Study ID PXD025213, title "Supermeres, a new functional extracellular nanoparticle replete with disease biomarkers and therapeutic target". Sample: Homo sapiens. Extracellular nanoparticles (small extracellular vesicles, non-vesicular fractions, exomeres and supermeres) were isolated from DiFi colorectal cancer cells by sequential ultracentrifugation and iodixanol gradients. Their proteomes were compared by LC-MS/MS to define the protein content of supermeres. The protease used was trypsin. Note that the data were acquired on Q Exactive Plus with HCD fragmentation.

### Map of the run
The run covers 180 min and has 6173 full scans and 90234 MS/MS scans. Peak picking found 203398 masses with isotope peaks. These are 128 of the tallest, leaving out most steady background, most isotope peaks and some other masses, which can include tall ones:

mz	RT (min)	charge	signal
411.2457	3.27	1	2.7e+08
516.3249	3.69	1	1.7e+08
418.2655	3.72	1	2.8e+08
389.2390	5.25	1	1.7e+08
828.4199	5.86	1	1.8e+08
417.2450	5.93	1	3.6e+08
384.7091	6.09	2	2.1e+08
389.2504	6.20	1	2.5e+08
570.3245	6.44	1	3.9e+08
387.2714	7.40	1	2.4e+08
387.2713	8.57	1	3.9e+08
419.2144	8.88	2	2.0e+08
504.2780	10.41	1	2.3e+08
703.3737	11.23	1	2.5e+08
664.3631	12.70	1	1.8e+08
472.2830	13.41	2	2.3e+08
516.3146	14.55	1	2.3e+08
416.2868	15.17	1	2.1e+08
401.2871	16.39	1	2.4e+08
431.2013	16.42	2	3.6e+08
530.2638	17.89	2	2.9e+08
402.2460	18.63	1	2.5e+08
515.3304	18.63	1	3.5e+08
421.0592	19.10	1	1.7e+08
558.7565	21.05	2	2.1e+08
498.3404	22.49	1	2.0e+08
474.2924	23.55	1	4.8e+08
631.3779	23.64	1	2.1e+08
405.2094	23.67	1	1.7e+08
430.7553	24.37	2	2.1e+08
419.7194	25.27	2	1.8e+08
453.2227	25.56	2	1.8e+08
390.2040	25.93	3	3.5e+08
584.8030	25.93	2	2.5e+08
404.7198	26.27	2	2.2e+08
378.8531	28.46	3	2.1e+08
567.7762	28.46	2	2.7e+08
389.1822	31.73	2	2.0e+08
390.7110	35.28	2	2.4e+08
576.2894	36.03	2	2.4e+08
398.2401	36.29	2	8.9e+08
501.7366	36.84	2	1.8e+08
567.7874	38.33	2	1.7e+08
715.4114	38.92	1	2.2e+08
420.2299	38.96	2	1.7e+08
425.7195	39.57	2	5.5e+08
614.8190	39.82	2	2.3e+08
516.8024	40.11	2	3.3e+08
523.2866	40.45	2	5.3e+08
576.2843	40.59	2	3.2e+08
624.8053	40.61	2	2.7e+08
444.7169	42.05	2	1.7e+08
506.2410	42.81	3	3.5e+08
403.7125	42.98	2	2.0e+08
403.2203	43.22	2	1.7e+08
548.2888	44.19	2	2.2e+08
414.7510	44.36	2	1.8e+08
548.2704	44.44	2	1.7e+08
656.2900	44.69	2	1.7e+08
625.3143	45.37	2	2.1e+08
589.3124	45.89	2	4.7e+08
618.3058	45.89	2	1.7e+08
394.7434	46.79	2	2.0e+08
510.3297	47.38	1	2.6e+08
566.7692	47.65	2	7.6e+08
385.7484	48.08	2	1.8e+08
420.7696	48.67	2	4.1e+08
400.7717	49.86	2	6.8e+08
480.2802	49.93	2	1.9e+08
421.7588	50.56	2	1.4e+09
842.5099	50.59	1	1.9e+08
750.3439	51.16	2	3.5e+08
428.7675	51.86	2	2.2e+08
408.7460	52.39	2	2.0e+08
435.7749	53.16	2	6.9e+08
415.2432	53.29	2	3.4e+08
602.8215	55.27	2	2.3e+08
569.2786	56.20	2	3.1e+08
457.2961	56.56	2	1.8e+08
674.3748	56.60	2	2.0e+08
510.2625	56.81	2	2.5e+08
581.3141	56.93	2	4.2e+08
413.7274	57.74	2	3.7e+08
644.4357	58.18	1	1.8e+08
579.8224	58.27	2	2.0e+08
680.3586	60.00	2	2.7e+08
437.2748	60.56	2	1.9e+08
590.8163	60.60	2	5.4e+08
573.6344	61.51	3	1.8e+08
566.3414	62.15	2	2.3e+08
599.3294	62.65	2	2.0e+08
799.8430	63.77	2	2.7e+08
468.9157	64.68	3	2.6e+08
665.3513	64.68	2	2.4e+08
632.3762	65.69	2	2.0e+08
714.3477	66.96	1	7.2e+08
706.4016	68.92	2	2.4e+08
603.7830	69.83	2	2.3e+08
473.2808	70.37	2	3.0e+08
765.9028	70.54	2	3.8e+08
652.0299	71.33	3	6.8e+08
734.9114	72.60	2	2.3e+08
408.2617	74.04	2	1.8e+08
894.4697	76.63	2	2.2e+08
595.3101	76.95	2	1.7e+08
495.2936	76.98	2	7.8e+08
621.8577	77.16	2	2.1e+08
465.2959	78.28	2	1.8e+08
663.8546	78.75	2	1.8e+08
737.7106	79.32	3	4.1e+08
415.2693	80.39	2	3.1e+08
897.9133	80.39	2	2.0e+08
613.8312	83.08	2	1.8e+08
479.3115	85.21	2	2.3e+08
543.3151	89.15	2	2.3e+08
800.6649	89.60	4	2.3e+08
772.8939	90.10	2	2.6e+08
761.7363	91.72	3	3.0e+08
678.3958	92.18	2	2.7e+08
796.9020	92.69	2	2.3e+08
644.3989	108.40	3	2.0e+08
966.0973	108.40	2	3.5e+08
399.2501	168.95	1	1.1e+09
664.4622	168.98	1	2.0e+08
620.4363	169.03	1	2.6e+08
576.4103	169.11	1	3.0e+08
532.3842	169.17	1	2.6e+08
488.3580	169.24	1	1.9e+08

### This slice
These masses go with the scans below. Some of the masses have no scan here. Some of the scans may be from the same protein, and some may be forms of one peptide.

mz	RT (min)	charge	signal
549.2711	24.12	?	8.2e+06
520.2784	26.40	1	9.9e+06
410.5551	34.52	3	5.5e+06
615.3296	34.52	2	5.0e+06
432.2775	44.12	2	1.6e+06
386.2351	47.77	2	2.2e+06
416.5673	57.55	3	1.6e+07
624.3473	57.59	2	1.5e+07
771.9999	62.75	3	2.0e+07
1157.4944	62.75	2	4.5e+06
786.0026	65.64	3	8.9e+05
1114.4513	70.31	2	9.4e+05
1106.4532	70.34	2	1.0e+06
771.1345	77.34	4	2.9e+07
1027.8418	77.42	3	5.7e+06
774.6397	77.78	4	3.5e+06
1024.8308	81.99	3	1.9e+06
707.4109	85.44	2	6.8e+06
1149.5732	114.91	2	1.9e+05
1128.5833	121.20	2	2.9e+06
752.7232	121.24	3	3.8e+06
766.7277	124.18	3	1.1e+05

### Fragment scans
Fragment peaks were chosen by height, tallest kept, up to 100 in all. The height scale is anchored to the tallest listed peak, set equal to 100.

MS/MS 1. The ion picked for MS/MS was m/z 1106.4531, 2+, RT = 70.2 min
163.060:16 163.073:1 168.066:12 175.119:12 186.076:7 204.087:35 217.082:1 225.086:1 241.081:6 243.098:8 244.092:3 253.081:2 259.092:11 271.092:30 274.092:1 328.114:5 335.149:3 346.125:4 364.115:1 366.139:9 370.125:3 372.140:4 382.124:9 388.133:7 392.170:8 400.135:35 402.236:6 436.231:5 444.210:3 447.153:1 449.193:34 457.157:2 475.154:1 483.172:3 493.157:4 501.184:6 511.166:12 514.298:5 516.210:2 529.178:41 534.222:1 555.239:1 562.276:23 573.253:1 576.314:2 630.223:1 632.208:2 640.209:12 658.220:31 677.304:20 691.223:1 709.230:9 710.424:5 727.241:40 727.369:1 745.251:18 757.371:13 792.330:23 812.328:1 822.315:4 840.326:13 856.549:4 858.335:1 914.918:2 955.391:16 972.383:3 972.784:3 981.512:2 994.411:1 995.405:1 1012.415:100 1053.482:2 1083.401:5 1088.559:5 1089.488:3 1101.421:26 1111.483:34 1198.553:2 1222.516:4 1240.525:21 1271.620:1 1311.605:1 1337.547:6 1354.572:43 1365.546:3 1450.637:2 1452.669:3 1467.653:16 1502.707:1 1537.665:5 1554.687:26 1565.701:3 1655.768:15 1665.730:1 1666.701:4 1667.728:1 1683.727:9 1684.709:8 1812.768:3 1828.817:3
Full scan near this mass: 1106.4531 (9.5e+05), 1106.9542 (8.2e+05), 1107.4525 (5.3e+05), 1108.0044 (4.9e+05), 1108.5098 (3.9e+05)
Peptide call: (+26.02)-EDEEESLNEVGYDDIGGC(+57.02)R
Reliability: high
From: Transitional endoplasmic reticulum ATPase (VCP, P55072)
Ions assigned: 175.119 [y1], 217.082 [int. ES], 241.081 [int. EE-H2O], 243.098 [a2], 244.092 [int. NE], 253.081 [b2-H2O], 259.092 [int. EE], 271.092 [b2], 328.114 [int. EES-H2O], 335.149 [y2], 346.125 [int. EES], 370.125 [int. EEE-H2O], 372.140 [a3], 382.124 [b3-H2O], 388.133 [int. EEE], 392.170 [y3], 400.135 [b3], 444.210 [int. ESLN], 449.193 [y4], 501.184 [a4], 511.166 [b4-H2O], 529.178 [b4], 562.276 [y5], 630.223 [a5], 640.209 [b5-H2O], 658.220 [b5], 677.304 [y6], 727.241 [b6-H2O], 745.251 [b6], 792.330 [y7], 840.326 [b7-H2O], 858.335 [b7], 955.391 [y8], 972.383 [b8], 994.411 [y9-H2O], 1012.415 [y9], 1083.401 [b9-H2O], 1101.421 [b9], 1111.483 [y10], 1222.516 [y11-H2O], 1240.525 [y11], 1337.547 [y12-NH3], 1354.572 [y12], 1450.637 [y13-NH3], 1467.653 [y13], 1537.665 [y14-NH3], 1554.687 [y14], 1665.730 [y15-H2O], 1666.701 [y15-NH3], 1683.727 [y15], 1812.768 [y16]

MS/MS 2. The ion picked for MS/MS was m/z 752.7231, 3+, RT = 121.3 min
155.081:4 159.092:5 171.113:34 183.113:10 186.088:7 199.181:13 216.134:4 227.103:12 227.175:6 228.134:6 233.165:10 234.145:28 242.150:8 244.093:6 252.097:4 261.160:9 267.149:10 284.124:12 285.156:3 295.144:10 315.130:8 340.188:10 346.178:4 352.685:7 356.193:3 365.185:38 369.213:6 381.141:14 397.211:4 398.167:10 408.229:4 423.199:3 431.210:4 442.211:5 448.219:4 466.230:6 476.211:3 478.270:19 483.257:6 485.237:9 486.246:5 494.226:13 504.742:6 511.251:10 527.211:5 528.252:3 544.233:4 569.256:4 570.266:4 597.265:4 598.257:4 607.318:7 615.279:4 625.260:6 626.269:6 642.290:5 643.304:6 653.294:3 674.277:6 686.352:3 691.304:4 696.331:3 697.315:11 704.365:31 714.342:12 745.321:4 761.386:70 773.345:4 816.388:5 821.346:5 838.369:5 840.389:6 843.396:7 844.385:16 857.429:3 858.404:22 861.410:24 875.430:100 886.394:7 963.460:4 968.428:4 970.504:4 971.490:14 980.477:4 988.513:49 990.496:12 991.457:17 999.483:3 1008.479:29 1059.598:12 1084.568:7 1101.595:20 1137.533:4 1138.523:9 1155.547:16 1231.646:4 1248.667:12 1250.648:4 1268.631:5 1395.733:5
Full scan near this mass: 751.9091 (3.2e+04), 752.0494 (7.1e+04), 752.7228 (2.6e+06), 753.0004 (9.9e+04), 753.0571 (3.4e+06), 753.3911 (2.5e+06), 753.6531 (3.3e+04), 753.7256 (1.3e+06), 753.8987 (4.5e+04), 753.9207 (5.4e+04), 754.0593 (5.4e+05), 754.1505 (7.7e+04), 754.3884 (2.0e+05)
Peptide call: AVANETGAFFFLINGPEIMSK
Reliability: very high
From: Transitional endoplasmic reticulum ATPase (VCP, P55072)
Ions assigned: 155.081 [int. GP], 171.113 [b2], 186.088 [int. AN], 199.181 [int. LI-CO], 216.134 [y2-H2O], 227.103 [int. PE], 227.175 [int. LI], 228.134 [int. IN], 233.165 [int. FL-CO], 234.145 [y2], 242.150 [b3], 244.093 [int. NE], 261.160 [int. FL], 267.149 [int. FF-CO], 284.124 [int. GPE], 285.156 [int. VAN], 295.144 [int. FF], 315.130 [int. ANE], 340.188 [int. PEI], 352.685 [y6²⁺], 356.193 [b4], 365.185 [y3], 397.211 [int. GPEI], 398.167 [int. NGPE], 408.229 [int. FFL], 423.199 [int. GAFF], 442.211 [int. FFF], 478.270 [y4], 485.237 [b5], 486.246 [y9-NH3²⁺], 569.256 [b6-NH3], 607.318 [y5], 643.304 [b7], 686.352 [y6-H2O], 696.331 [b8-H2O], 697.315 [b8-NH3], 704.365 [y6], 714.342 [b8], 761.386 [y7], 843.396 [b9-H2O], 844.385 [b9-NH3], 858.404 [y8-NH3], 861.410 [b9], 875.430 [y8], 970.504 [y9-H2O], 971.490 [y9-NH3], 988.513 [y9], 991.457 [b10-NH3], 999.483 [y18-NH3²⁺], 1008.479 [b10], 1084.568 [y10-NH3], 1101.595 [y10], 1137.533 [b11-H2O], 1138.523 [b11-NH3], 1155.547 [b11], 1231.646 [y11-NH3], 1248.667 [y11], 1268.631 [b12], 1395.733 [y12]

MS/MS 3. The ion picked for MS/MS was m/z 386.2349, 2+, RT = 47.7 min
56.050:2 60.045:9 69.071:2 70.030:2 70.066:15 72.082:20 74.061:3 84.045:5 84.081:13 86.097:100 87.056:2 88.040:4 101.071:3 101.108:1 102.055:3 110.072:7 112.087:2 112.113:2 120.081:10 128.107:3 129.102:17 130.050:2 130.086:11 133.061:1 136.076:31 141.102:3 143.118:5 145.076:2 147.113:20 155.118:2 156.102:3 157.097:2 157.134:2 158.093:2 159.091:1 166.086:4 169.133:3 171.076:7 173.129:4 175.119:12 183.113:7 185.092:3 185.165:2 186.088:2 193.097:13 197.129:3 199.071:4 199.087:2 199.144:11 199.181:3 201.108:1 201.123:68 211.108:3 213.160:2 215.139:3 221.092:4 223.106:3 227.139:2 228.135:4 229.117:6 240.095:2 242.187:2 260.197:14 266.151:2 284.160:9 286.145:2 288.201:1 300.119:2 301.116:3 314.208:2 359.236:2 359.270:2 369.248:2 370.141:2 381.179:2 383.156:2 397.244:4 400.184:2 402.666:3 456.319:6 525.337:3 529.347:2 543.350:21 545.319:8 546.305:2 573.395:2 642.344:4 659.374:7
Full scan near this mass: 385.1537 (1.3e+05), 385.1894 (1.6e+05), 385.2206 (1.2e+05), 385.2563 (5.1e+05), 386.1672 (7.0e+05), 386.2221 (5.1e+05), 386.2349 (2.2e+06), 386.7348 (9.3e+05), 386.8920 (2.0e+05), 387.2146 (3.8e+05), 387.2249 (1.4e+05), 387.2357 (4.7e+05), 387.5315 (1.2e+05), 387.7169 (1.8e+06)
Peptide call: DISPVLK
Reliability: moderate
Ions assigned: 60.045 [imm. S], 70.066 [imm. P], 72.082 [imm. V], 84.081 [imm. K-NH3], 86.097 [imm. L/I], 88.040 [a1], 101.108 [imm. K], 129.102 [y1-H2O], 130.086 [y1-NH3], 147.113 [y1], 157.097 [int. SP-CO], 169.133 [int. PV-CO], 185.092 [int. SP], 185.165 [int. VL-CO], 197.129 [int. PV], 201.123 [a2], 211.108 [b2-H2O], 213.160 [int. VL], 229.117 [b2], 242.187 [y2-H2O], 260.197 [y2], 266.151 [int. SPV-H2O], 284.160 [int. SPV], 397.244 [int. ISPV], 456.319 [y4], 525.337 [y5-H2O], 543.350 [y5]

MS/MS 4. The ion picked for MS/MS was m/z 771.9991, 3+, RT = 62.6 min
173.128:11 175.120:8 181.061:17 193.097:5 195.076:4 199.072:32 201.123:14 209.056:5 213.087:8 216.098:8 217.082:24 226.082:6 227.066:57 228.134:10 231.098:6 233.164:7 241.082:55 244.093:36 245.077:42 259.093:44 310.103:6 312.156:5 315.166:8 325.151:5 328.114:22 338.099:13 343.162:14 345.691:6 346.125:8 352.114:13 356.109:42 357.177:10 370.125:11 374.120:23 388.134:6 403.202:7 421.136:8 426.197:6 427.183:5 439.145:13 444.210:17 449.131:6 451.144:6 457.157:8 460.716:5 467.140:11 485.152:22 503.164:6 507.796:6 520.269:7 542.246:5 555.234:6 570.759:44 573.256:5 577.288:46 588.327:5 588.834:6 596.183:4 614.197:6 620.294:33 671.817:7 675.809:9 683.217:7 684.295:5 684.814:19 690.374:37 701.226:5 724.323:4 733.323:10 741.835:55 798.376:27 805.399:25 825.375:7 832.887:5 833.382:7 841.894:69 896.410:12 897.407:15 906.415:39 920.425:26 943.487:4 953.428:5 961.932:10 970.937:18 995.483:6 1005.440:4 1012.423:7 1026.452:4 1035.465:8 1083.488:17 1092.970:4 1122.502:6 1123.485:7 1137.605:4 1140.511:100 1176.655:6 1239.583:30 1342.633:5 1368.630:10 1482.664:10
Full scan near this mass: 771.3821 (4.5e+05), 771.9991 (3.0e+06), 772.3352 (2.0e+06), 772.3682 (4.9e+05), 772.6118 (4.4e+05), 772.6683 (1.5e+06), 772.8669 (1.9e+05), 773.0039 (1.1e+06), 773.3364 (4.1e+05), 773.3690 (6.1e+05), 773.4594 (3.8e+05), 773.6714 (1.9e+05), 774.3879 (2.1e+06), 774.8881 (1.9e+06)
Peptide call: EDEEESLNEVGYDDIGGC(+57.02)RK
Reliability: very high
From: Transitional endoplasmic reticulum ATPase (VCP, P55072)
Ions assigned: 173.128 [int. SL-CO], 201.123 [int. SL], 216.098 [int. NE-CO], 217.082 [a2], 226.082 [int. NE-H2O], 227.066 [b2-H2O], 228.134 [int. LN], 231.098 [int. EE-CO], 241.082 [int. EE-H2O], 244.093 [int. NE], 245.077 [b2], 259.093 [int. EE], 315.166 [int. SLN], 325.151 [int. NEV-H2O], 343.162 [int. NEV], 345.691 [y6²⁺], 346.125 [a3], 356.109 [b3-H2O], 357.177 [int. LNE], 370.125 [int. EEE-H2O], 374.120 [b3], 388.134 [int. EEE], 403.202 [y7²⁺], 444.210 [int. ESLN], 451.144 [int. GYDD], 460.716 [y8²⁺], 485.152 [b4-H2O], 503.164 [b4], 520.269 [y4], 542.246 [y9²⁺], 570.759 [y10²⁺], 577.288 [y5], 614.197 [b5-H2O], 620.294 [y11²⁺], 675.809 [y12-H2O²⁺], 684.814 [y12²⁺], 690.374 [y6], 701.226 [b6-H2O], 733.323 [y13-NH3²⁺], 741.835 [y13²⁺], 798.376 [y14²⁺], 805.399 [y7], 832.887 [y15-H2O²⁺], 833.382 [y15-NH3²⁺], 841.894 [y15²⁺], 897.407 [y16-H2O²⁺], 906.415 [y16²⁺], 920.425 [y8], 961.932 [y17-H2O²⁺], 970.937 [y17²⁺], 1026.452 [y18-H2O²⁺], 1035.465 [y18²⁺], 1083.488 [y9], 1092.970 [y19²⁺], 1122.502 [y10-H2O], 1123.485 [y10-NH3], 1140.511 [y10], 1239.583 [y11], 1368.630 [y12], 1482.664 [y13]

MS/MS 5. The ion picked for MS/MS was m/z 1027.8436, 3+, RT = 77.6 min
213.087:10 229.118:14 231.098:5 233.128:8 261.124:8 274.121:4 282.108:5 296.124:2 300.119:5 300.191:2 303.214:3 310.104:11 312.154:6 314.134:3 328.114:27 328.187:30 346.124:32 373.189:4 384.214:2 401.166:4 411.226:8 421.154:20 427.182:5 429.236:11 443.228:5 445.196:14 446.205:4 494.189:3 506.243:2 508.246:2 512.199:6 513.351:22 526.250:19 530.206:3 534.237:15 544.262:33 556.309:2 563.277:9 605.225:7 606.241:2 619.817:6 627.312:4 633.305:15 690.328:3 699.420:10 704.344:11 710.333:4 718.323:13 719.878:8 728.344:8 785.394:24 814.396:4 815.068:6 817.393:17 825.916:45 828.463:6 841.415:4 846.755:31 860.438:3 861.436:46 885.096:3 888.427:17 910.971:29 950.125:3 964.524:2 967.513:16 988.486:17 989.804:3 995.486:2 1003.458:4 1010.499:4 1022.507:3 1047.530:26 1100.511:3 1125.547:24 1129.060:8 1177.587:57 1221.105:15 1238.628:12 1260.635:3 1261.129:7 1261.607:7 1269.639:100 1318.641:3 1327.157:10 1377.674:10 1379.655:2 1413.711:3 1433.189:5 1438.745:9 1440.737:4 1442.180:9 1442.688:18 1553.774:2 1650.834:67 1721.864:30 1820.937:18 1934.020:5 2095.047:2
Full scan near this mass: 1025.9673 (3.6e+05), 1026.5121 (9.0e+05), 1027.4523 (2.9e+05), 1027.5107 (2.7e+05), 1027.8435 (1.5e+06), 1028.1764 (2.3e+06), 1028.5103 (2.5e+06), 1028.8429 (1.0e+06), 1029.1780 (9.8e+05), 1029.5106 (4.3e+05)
Peptide call: VVETDPSPYC(+57.02)IVAPDTVIHC(+57.02)EGEPIKR
Reliability: very high
From: Transitional endoplasmic reticulum ATPase (VCP, P55072)
Ions assigned: 213.087 [int. DP], 229.118 [int. VE], 231.098 [int. ET], 233.128 [int. PY-CO], 261.124 [int. PY], 274.121 [int. C(+57.02)I], 282.108 [int. DPS-H2O], 296.124 [int. TDP-H2O], 300.119 [int. DPS], 300.191 [a3], 303.214 [y2], 314.134 [int. TDP], 328.114 [int. ETD-H2O], 328.187 [b3], 346.124 [int. ETD], 373.189 [int. C(+57.02)IV], 401.166 [int. TDPS], 411.226 [b4-H2O], 421.154 [int. PYC(+57.02)], 429.236 [b4], 445.196 [int. VETD], 513.351 [y4], 526.250 [b5-H2O], 534.237 [int. PYC(+57.02)I], 544.262 [b5], 563.277 [y9²⁺], 619.817 [y10²⁺], 633.305 [int. PYC(+57.02)IV], 699.420 [y6], 704.344 [int. PYC(+57.02)IVA], 710.333 [b7-H2O], 718.323 [int. PSPYC(+57.02)I], 719.878 [y12²⁺], 728.344 [b7], 825.916 [y14²⁺], 828.463 [y7], 861.436 [y15²⁺], 910.971 [y16²⁺], 967.513 [y17²⁺], 988.486 [y8], 1125.547 [y9], 1129.060 [y19²⁺], 1177.587 [y20²⁺], 1221.105 [y21²⁺], 1238.628 [y10], 1260.635 [y22-H2O²⁺], 1261.129 [y22-NH3²⁺], 1269.639 [y22²⁺], 1318.641 [y23-NH3²⁺], 1327.157 [y23²⁺], 1377.674 [y24²⁺], 1433.189 [y25-H2O²⁺], 1438.745 [y12], 1442.180 [y25²⁺], 1442.688 [y25²⁺ isotope], 1553.774 [y13], 1650.834 [y14], 1721.864 [y15], 1820.937 [y16], 1934.020 [y17]

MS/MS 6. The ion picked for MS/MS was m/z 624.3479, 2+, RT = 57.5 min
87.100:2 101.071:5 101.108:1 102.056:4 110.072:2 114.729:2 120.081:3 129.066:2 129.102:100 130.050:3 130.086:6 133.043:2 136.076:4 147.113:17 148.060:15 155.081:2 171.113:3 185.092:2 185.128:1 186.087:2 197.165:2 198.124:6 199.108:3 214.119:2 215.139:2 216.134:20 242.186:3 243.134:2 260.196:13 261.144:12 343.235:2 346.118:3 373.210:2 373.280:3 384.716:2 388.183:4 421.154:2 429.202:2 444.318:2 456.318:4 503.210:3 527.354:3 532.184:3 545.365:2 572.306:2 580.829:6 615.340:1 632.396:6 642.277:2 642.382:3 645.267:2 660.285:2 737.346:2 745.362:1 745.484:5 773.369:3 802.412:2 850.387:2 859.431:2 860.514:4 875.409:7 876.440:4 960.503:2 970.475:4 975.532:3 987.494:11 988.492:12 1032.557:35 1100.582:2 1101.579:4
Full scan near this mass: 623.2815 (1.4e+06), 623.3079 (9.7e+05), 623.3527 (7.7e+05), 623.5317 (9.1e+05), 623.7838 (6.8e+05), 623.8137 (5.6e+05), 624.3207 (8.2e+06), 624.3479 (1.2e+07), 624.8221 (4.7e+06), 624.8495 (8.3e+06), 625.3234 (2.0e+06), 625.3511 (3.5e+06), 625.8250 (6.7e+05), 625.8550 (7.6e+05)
Peptide call: SKGDDLSTAILK
Reliability: very high
From: Transitional endoplasmic reticulum ATPase (VCP, P55072)
Ions assigned: 101.108 [imm. K], 129.102 [y1-H2O], 130.086 [y1-NH3], 147.113 [y1], 185.128 [int. AI], 198.124 [b2-H2O], 199.108 [b2-NH3], 216.134 [b2], 242.186 [y2-H2O], 260.196 [y2], 373.210 [int. LSTA], 373.280 [y3], 388.183 [b4], 429.202 [b9-H2O²⁺], 444.318 [y4], 503.210 [b5], 527.354 [y5-H2O], 545.365 [y5], 580.829 [y11²⁺], 615.340 [p-H2O²⁺], 632.396 [y6], 745.484 [y7], 860.514 [y8], 875.409 [b9], 960.503 [a10], 970.475 [b10-H2O], 975.532 [y9], 988.492 [b10], 1032.557 [y10], 1101.579 [b11]

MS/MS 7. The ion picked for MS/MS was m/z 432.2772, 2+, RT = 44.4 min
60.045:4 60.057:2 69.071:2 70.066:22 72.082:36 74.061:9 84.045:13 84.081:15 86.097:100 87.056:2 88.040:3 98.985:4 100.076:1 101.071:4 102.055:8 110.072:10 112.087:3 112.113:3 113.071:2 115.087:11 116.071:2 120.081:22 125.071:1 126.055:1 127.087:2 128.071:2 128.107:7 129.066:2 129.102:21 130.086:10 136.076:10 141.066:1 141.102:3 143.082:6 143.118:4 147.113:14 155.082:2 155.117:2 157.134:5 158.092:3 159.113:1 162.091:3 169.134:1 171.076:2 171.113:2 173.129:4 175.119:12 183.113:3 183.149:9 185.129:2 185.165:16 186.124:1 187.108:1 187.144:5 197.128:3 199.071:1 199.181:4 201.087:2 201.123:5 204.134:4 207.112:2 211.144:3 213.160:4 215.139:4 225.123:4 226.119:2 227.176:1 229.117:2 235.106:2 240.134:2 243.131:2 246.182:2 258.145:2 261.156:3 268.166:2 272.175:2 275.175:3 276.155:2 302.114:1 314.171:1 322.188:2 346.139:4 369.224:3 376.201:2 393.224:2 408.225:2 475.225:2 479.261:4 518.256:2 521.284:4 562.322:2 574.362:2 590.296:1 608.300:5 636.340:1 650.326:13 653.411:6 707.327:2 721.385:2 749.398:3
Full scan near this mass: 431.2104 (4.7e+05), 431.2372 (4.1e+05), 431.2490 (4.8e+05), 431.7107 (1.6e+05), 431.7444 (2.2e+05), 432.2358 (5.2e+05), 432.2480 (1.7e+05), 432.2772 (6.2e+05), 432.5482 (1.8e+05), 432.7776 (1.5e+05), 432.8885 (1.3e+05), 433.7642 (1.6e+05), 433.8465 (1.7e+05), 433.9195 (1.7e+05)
Peptide call: no peptide assigned

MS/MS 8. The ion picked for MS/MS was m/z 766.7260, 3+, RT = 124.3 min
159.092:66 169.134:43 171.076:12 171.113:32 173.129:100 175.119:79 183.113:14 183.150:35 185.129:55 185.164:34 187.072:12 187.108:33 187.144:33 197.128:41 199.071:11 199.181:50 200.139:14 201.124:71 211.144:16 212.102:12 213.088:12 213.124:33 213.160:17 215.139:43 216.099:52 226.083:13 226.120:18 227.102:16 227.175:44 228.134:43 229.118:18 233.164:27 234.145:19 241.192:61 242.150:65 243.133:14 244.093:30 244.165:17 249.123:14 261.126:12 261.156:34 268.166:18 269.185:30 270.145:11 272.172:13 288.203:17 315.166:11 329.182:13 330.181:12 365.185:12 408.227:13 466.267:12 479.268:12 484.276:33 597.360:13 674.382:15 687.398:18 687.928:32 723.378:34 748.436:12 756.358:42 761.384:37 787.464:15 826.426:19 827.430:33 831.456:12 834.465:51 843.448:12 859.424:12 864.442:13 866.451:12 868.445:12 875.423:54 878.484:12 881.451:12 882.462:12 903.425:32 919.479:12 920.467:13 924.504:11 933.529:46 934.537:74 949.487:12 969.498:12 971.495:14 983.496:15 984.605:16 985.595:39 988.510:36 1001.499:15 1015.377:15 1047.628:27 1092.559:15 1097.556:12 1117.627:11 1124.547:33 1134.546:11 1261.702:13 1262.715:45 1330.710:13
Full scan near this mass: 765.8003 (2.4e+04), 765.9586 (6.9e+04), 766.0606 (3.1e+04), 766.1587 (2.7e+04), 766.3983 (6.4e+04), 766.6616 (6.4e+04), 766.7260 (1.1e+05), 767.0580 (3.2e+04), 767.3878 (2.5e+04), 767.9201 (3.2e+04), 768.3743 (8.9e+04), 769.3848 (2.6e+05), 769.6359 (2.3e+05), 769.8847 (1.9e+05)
Peptide call: unassigned

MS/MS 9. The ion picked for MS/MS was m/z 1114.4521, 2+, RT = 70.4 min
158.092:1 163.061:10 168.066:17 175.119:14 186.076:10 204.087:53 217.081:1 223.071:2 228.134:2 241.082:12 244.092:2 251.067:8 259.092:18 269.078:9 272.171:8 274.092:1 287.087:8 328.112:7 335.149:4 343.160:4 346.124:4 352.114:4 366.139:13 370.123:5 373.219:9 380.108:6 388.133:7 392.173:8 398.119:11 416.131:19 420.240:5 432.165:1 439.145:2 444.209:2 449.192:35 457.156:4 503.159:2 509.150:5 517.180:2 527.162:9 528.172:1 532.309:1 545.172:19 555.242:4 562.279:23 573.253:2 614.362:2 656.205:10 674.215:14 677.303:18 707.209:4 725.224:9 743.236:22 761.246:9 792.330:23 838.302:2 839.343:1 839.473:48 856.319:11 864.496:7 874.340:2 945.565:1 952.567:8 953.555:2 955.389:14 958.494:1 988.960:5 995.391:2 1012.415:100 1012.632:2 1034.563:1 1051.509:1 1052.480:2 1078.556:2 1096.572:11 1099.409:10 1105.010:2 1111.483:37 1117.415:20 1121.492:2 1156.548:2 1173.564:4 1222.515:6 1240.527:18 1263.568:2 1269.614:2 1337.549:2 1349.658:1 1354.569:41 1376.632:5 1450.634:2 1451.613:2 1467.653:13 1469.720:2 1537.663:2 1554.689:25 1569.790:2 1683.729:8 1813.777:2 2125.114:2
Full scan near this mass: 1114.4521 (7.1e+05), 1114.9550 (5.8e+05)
Compared with scan 1, this peptide measures about 16.00 Da heavier. Shared peaks include scan 1's y8, y9, y10, y11, y12, y13, y14 and y15. Shifted by that mass: that scan's b2 to 287.087, b3 to 416.131, b4 to 545.172, b5 to 674.215, b6 to 761.246.
Peptide call: (+42.01)-EDEEESLNEVGYDDIGGC(+57.02)R
Reliability: high
From: Transitional endoplasmic reticulum ATPase (VCP, P55072)
Ions assigned: 158.092 [y1-NH3], 175.119 [y1], 217.081 [int. ES], 228.134 [int. LN], 244.092 [int. NE], 259.092 [a2], 269.078 [b2-H2O], 287.087 [b2], 328.112 [int. EES-H2O], 335.149 [y2], 343.160 [int. NEV], 346.124 [int. EES], 388.133 [a3], 392.173 [y3], 398.119 [b3-H2O], 416.131 [b3], 432.165 [y4-NH3], 444.209 [int. ESLN], 449.192 [y4], 503.159 [int. DEEE], 517.180 [a4], 527.162 [b4-H2O], 545.172 [b4], 562.279 [y5], 656.205 [b5-H2O], 674.215 [b5], 677.303 [y6], 743.236 [b6-H2O], 761.246 [b6], 792.330 [y7], 856.319 [b7-H2O], 955.389 [y8], 995.391 [y9-NH3], 1012.415 [y9], 1099.409 [b9-H2O], 1111.483 [y10], 1117.415 [b9], 1222.515 [y11-H2O], 1240.527 [y11], 1337.549 [y12-NH3], 1354.569 [y12], 1450.634 [y13-NH3], 1467.653 [y13], 1537.663 [y14-NH3], 1554.689 [y14], 1683.729 [y15]

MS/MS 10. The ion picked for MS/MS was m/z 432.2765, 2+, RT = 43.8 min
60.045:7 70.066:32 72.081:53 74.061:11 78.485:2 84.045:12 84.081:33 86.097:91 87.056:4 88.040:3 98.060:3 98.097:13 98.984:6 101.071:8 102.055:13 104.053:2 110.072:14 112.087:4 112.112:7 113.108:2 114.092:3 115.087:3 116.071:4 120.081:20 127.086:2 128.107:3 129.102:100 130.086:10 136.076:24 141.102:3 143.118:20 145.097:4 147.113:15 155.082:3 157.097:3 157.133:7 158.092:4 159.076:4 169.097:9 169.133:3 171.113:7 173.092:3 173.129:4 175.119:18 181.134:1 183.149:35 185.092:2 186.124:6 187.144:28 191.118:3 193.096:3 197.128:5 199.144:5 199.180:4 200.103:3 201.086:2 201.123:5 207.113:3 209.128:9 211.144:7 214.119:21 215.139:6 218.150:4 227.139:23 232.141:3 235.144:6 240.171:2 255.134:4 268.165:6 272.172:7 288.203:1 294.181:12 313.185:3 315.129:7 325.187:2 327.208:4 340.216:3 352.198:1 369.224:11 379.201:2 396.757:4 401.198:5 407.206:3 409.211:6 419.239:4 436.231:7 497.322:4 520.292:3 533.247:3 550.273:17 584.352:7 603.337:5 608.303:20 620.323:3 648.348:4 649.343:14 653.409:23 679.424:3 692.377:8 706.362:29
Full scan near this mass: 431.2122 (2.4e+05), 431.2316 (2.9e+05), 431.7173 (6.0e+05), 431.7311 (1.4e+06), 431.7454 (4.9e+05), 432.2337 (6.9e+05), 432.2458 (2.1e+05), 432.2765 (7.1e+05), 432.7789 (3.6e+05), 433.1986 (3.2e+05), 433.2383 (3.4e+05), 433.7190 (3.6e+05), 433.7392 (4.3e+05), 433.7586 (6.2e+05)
Peptide call: (+26.02)-AIGVKPPR
Reliability: low
From: Transitional endoplasmic reticulum ATPase (VCP, P55072), if the peptide is right
Ions assigned: 70.066 [imm. P], 72.081 [imm. V], 84.081 [imm. K-NH3], 86.097 [imm. L/I], 98.060 [b1], 112.087 [imm. R-NH3], 158.092 [y1-NH3], 175.119 [y1], 183.149 [a2], 211.144 [b2], 240.171 [a3], 268.165 [b3], 272.172 [y2], 327.208 [y6²⁺], 352.198 [y3-NH3], 369.224 [y3], 497.322 [y4], 653.409 [y6]

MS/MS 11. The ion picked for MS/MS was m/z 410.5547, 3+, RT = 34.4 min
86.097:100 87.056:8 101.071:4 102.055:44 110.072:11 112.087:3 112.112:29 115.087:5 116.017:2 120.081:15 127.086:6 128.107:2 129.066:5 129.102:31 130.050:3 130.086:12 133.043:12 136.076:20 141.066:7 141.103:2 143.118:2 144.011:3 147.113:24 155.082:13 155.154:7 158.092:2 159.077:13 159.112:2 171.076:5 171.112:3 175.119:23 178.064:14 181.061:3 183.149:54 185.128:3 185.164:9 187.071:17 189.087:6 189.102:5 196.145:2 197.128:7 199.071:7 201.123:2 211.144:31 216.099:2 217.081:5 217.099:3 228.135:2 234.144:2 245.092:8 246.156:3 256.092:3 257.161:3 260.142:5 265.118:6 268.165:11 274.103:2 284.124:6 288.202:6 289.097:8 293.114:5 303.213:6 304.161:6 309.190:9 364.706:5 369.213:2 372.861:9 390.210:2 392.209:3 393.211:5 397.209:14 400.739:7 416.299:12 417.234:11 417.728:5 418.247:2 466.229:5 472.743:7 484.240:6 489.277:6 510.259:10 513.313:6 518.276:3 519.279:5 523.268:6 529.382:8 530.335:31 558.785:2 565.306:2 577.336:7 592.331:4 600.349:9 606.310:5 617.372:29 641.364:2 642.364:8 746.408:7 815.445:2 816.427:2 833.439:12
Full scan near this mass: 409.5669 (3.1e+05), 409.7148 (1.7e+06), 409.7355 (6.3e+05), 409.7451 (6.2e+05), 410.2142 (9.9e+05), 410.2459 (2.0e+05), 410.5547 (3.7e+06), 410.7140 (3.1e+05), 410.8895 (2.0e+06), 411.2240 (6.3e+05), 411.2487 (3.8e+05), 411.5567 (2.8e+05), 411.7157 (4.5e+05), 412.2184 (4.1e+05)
Peptide call: (+26.02)-LAGESESNLRK
Reliability: high
From: Transitional endoplasmic reticulum ATPase (VCP, P55072)
Ions assigned: 86.097 [imm. L/I], 87.056 [imm. N], 101.071 [int. AG-CO], 102.055 [imm. E], 112.087 [imm. R-NH3], 112.112 [a1], 129.066 [int. AG], 129.102 [y1-H2O], 130.086 [y1-NH3], 147.113 [y1], 159.077 [int. GE-CO], 183.149 [a2], 187.071 [int. GE], 189.087 [int. ES-CO], 199.071 [int. ES-H2O], 211.144 [b2], 217.081 [int. ES], 228.135 [int. NL], 256.092 [int. GES-H2O], 257.161 [y4-NH3²⁺], 268.165 [b3], 274.103 [int. GES], 303.213 [y2], 309.190 [y5²⁺], 364.706 [y6-H2O²⁺], 369.213 [a4], 397.209 [b4], 416.299 [y3], 466.229 [b5-H2O], 472.743 [y8-H2O²⁺], 484.240 [b5], 510.259 [y9²⁺], 513.313 [y4-NH3], 530.335 [y4], 600.349 [y5-NH3], 617.372 [y5], 746.408 [y6], 815.445 [y7-H2O], 816.427 [y7-NH3], 833.439 [y7]

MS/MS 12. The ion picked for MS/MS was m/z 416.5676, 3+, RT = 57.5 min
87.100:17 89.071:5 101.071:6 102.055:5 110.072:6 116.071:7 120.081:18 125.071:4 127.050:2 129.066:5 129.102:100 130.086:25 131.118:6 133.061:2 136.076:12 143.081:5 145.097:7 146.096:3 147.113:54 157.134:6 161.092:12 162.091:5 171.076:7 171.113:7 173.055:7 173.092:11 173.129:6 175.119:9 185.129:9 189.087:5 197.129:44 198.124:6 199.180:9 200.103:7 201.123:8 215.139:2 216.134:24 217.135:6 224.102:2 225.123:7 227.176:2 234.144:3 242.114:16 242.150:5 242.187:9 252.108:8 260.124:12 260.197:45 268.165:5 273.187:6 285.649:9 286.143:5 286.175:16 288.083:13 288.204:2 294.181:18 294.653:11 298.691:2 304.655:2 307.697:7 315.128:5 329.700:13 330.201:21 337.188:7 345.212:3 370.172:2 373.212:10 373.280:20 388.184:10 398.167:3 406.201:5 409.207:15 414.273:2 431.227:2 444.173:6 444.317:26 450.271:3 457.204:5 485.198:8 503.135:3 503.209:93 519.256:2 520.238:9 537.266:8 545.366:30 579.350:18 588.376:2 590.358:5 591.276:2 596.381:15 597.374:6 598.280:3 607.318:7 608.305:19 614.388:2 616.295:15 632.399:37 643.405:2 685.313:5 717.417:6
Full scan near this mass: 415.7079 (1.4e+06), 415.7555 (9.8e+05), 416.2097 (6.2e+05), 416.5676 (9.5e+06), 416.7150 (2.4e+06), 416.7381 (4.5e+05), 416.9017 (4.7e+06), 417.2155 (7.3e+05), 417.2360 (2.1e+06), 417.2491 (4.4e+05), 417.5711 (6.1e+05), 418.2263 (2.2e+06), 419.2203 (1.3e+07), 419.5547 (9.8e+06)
The same neutral mass as scan 6, in a different charge state and at about the same time. The peaks in common include that scan's b4, b5, y1, y2, y3, y4, y5 and y6.
Peptide call: SKGDDLSTAILK
Reliability: very high
From: Transitional endoplasmic reticulum ATPase (VCP, P55072)
Ions assigned: 129.102 [y1-H2O], 130.086 [y1-NH3], 147.113 [y1], 198.124 [b2-H2O], 216.134 [b2], 242.114 [int. STA-H2O], 242.187 [y2-H2O], 252.108 [b5²⁺], 260.124 [int. STA], 260.197 [y2], 268.165 [int. TAI-H2O], 273.187 [y5²⁺], 286.175 [int. TAI], 288.083 [int. GDD], 307.697 [y6-H2O²⁺], 370.172 [b4-H2O], 373.280 [y3], 388.184 [b4], 444.317 [y4], 485.198 [b5-H2O], 503.209 [b5], 545.366 [y5], 598.280 [b6-H2O], 614.388 [y6-H2O], 616.295 [b6], 632.399 [y6], 685.313 [b7-H2O]

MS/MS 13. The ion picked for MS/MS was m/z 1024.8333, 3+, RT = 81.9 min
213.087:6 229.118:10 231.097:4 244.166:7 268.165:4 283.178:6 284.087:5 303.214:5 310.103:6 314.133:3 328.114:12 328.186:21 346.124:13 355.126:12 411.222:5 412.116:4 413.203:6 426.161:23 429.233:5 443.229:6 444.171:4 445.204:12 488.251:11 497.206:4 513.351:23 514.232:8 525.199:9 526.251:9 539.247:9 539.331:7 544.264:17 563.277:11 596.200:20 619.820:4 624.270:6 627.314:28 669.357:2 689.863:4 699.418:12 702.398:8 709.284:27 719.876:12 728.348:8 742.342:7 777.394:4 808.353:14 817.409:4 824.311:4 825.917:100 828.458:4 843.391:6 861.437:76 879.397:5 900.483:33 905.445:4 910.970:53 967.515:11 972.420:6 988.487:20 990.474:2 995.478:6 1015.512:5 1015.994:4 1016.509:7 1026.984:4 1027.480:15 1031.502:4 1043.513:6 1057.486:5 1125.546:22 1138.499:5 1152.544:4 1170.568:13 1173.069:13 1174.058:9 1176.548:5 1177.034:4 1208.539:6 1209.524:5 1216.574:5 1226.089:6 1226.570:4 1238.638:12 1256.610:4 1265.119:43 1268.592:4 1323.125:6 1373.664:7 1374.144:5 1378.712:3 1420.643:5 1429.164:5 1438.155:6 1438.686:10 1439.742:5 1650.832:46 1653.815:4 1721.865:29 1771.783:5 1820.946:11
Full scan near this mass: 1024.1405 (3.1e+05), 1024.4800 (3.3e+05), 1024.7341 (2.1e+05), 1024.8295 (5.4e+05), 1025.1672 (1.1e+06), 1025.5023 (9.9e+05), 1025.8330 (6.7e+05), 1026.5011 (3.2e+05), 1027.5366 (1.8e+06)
Against scan 5, this peptide measures about 9.03 Da lighter. The peaks in common include scan 5's y12²⁺, y14, y14²⁺, y15, y15²⁺, y16, y16²⁺ and y17²⁺. Shifted by that mass, divided by the ion's charge: scan 5's y20²⁺ to 1173.069, y21²⁺ to 1216.574, y22²⁺ to 1265.119.
Peptide call: VVETDPSPYC(+47.98)IVAPDTVIHC(+57.02)EGEPIKR
Reliability: high
From: Transitional endoplasmic reticulum ATPase (VCP, P55072)
Ions assigned: 213.087 [int. DP], 229.118 [int. VE], 231.097 [int. ET], 268.165 [int. VAP], 303.214 [y2], 314.133 [int. TDP], 328.114 [int. ETD-H2O], 328.186 [b3], 346.124 [int. ETD], 411.222 [b4-H2O], 412.116 [int. PYC(+47.98)], 413.203 [int. PDTV], 429.233 [b4], 513.351 [y4], 525.199 [int. PYC(+47.98)I], 526.251 [b5-H2O], 544.264 [b5], 563.277 [y9²⁺], 596.200 [int. PSPYC(+47.98)], 619.820 [y10²⁺], 624.270 [int. PYC(+47.98)IV], 669.357 [y11²⁺], 699.418 [y6], 709.284 [int. PSPYC(+47.98)I], 719.876 [y12²⁺], 728.348 [b7], 777.394 [y13²⁺], 817.409 [y14-NH3²⁺], 825.917 [y14²⁺], 828.458 [y7], 861.437 [y15²⁺], 910.970 [y16²⁺], 967.515 [y17²⁺], 988.487 [y8], 1125.546 [y9], 1173.069 [y20²⁺], 1216.574 [y21²⁺], 1238.638 [y10], 1256.610 [y22-NH3²⁺], 1265.119 [y22²⁺], 1429.164 [y25-NH3²⁺], 1650.832 [y14], 1721.865 [y15], 1820.946 [y16]

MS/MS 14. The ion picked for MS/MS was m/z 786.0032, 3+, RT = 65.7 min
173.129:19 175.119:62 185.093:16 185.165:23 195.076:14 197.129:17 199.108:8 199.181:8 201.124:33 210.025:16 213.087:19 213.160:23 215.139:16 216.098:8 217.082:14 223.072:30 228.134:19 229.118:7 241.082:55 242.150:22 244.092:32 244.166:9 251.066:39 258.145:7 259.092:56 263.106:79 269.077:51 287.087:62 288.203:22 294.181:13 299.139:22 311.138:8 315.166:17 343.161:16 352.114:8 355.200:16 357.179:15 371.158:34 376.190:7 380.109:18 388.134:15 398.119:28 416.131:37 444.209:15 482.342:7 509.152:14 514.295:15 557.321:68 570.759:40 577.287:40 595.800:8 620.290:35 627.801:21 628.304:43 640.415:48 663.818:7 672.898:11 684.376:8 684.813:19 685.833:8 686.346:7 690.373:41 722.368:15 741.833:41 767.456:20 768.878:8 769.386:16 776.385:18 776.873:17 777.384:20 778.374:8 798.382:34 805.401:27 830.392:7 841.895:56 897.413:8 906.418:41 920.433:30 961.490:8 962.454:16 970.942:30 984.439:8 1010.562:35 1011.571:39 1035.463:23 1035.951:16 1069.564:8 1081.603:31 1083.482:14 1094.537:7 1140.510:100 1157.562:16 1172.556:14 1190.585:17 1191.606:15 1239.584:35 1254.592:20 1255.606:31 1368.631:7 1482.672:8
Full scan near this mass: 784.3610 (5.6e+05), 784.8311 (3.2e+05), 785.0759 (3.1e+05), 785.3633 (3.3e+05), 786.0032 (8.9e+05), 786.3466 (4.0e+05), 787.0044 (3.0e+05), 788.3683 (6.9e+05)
Relative to scan 4, this peptide measures about 42.01 Da heavier. The peaks in common include scan 4's y12²⁺, y13, y13²⁺, y14²⁺, y15²⁺, y16²⁺, y17²⁺ and y18²⁺. Shifted by that mass: that scan's b2 to 287.087, b3 to 416.131.
Peptide call: (+42.01)-EDEEESLNEVGYDDIGGC(+57.02)RK
Reliability: moderate
From: Transitional endoplasmic reticulum ATPase (VCP, P55072), if the peptide is right
Ions assigned: 228.134 [int. IGG], 259.092 [a2], 269.077 [b2-H2O], 287.087 [b2], 315.166 [int. SLN], 343.161 [int. NEV], 357.179 [int. LNE], 388.134 [a3], 398.119 [b3-H2O], 416.131 [b3], 444.209 [int. ESLN], 570.759 [y10²⁺], 577.287 [y5], 620.290 [y11²⁺], 684.813 [y12²⁺], 690.373 [y6], 741.833 [y13²⁺], 798.382 [y14²⁺], 805.401 [y7], 841.895 [y15²⁺], 897.413 [y16-H2O²⁺], 906.418 [y16²⁺], 920.433 [y8], 970.942 [y17²⁺], 1035.463 [y18²⁺], 1083.482 [y9], 1140.510 [y10], 1239.584 [y11], 1368.631 [y12], 1482.672 [y13]

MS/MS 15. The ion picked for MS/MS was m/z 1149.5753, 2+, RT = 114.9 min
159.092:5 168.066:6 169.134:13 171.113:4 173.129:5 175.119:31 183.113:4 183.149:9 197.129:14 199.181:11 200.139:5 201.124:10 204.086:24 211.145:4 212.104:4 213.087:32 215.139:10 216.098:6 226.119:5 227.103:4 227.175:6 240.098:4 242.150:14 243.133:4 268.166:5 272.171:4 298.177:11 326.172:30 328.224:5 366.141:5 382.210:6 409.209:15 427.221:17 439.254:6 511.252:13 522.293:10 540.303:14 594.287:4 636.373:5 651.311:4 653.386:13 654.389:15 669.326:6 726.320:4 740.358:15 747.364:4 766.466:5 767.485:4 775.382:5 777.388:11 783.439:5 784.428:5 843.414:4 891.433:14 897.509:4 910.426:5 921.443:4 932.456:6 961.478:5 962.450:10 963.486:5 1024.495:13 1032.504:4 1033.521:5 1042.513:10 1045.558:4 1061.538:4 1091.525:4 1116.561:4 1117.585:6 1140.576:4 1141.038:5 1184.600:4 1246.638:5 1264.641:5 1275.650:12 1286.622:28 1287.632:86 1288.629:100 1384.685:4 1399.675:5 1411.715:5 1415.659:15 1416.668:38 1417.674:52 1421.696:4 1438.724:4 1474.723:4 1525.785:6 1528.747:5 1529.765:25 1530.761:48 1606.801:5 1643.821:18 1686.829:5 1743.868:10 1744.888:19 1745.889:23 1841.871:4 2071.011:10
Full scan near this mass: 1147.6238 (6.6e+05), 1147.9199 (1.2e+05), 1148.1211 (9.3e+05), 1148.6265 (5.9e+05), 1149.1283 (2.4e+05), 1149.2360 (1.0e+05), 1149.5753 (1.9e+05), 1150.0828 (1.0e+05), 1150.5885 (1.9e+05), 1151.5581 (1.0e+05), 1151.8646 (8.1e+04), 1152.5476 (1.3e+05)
Peptide call: (+26.02)-AVANETGAFFFLINGPEIM(+15.99)SK
Reliability: low
From: Transitional endoplasmic reticulum ATPase (VCP, P55072), if the peptide is right
Ions assigned: 169.134 [a2], 197.129 [b2], 268.166 [b3], 382.210 [b4], 511.252 [b5], 594.287 [b6-H2O], 651.311 [b7-H2O], 669.326 [b7], 740.358 [b8], 777.388 [y7], 891.433 [y8], 1042.513 [y19-H2O²⁺], 1117.585 [y10], 1140.576 [p-H2O²⁺], 1246.638 [y11-H2O], 1264.641 [y11], 1411.715 [y12], 1686.829 [y15]

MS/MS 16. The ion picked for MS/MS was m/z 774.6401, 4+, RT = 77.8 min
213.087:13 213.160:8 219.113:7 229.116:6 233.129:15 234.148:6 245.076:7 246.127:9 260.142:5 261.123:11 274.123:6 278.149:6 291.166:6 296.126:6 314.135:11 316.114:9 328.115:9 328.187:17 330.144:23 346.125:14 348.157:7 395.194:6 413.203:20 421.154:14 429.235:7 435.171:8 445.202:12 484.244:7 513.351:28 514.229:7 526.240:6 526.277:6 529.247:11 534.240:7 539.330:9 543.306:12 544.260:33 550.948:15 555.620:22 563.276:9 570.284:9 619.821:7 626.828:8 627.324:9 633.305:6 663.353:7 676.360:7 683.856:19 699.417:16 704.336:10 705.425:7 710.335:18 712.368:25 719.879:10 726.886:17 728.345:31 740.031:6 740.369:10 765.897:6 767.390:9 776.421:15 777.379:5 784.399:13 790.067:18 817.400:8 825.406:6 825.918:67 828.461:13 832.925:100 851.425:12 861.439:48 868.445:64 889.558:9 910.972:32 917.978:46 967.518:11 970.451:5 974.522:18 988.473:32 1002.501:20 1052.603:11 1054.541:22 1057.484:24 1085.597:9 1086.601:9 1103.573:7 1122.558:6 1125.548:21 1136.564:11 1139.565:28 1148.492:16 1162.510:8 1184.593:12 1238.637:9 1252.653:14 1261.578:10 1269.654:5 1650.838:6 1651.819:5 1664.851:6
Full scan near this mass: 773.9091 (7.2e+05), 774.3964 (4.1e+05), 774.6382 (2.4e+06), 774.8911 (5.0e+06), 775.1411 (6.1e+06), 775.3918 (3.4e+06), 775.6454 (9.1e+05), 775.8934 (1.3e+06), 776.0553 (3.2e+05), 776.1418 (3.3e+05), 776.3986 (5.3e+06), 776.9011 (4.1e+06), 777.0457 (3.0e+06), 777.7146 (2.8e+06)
Peptide call: unidentified

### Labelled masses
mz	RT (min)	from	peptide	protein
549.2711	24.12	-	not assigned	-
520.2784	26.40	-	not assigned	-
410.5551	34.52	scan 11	(+26.02)-LAGESESNLRK	VCP
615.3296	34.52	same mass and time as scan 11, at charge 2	(+26.02)-LAGESESNLRK	VCP
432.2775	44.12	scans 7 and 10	(+26.02)-AIGVKPPR (only a guess)	VCP, if the peptide is right
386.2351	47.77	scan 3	DISPVLK (uncertain)	-
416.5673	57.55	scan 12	SKGDDLSTAILK	VCP
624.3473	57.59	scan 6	SKGDDLSTAILK	VCP
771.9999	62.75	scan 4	EDEEESLNEVGYDDIGGC(+57.02)RK	VCP
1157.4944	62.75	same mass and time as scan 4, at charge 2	EDEEESLNEVGYDDIGGC(+57.02)RK	VCP
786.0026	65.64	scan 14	(+42.01)-EDEEESLNEVGYDDIGGC(+57.02)RK (uncertain)	VCP, if the peptide is right
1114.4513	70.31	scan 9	(+42.01)-EDEEESLNEVGYDDIGGC(+57.02)R	VCP
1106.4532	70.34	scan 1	(+26.02)-EDEEESLNEVGYDDIGGC(+57.02)R	VCP
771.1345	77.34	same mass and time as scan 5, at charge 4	VVETDPSPYC(+57.02)IVAPDTVIHC(+57.02)EGEPIKR	VCP
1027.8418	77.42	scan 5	VVETDPSPYC(+57.02)IVAPDTVIHC(+57.02)EGEPIKR	VCP
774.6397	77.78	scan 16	not assigned	-
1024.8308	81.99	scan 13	VVETDPSPYC(+47.98)IVAPDTVIHC(+57.02)EGEPIKR	VCP
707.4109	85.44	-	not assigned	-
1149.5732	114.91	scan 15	(+26.02)-AVANETGAFFFLINGPEIM(+15.99)SK (only a guess)	VCP, if the peptide is right
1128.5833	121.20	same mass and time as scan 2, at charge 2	AVANETGAFFFLINGPEIMSK	VCP
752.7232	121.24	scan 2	AVANETGAFFFLINGPEIMSK	VCP
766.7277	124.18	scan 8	not assigned	-

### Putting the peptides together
- Scans 1, 2, 4, 5, 6, 9, 11, 12 and 13: 6 peptides of Transitional endoplasmic reticulum ATPase (VCP, P55072). These scans cover residues 7-18, 165-211 and 257-288 of its 806 residues. Scans 10, 14 and 15 may belong here too.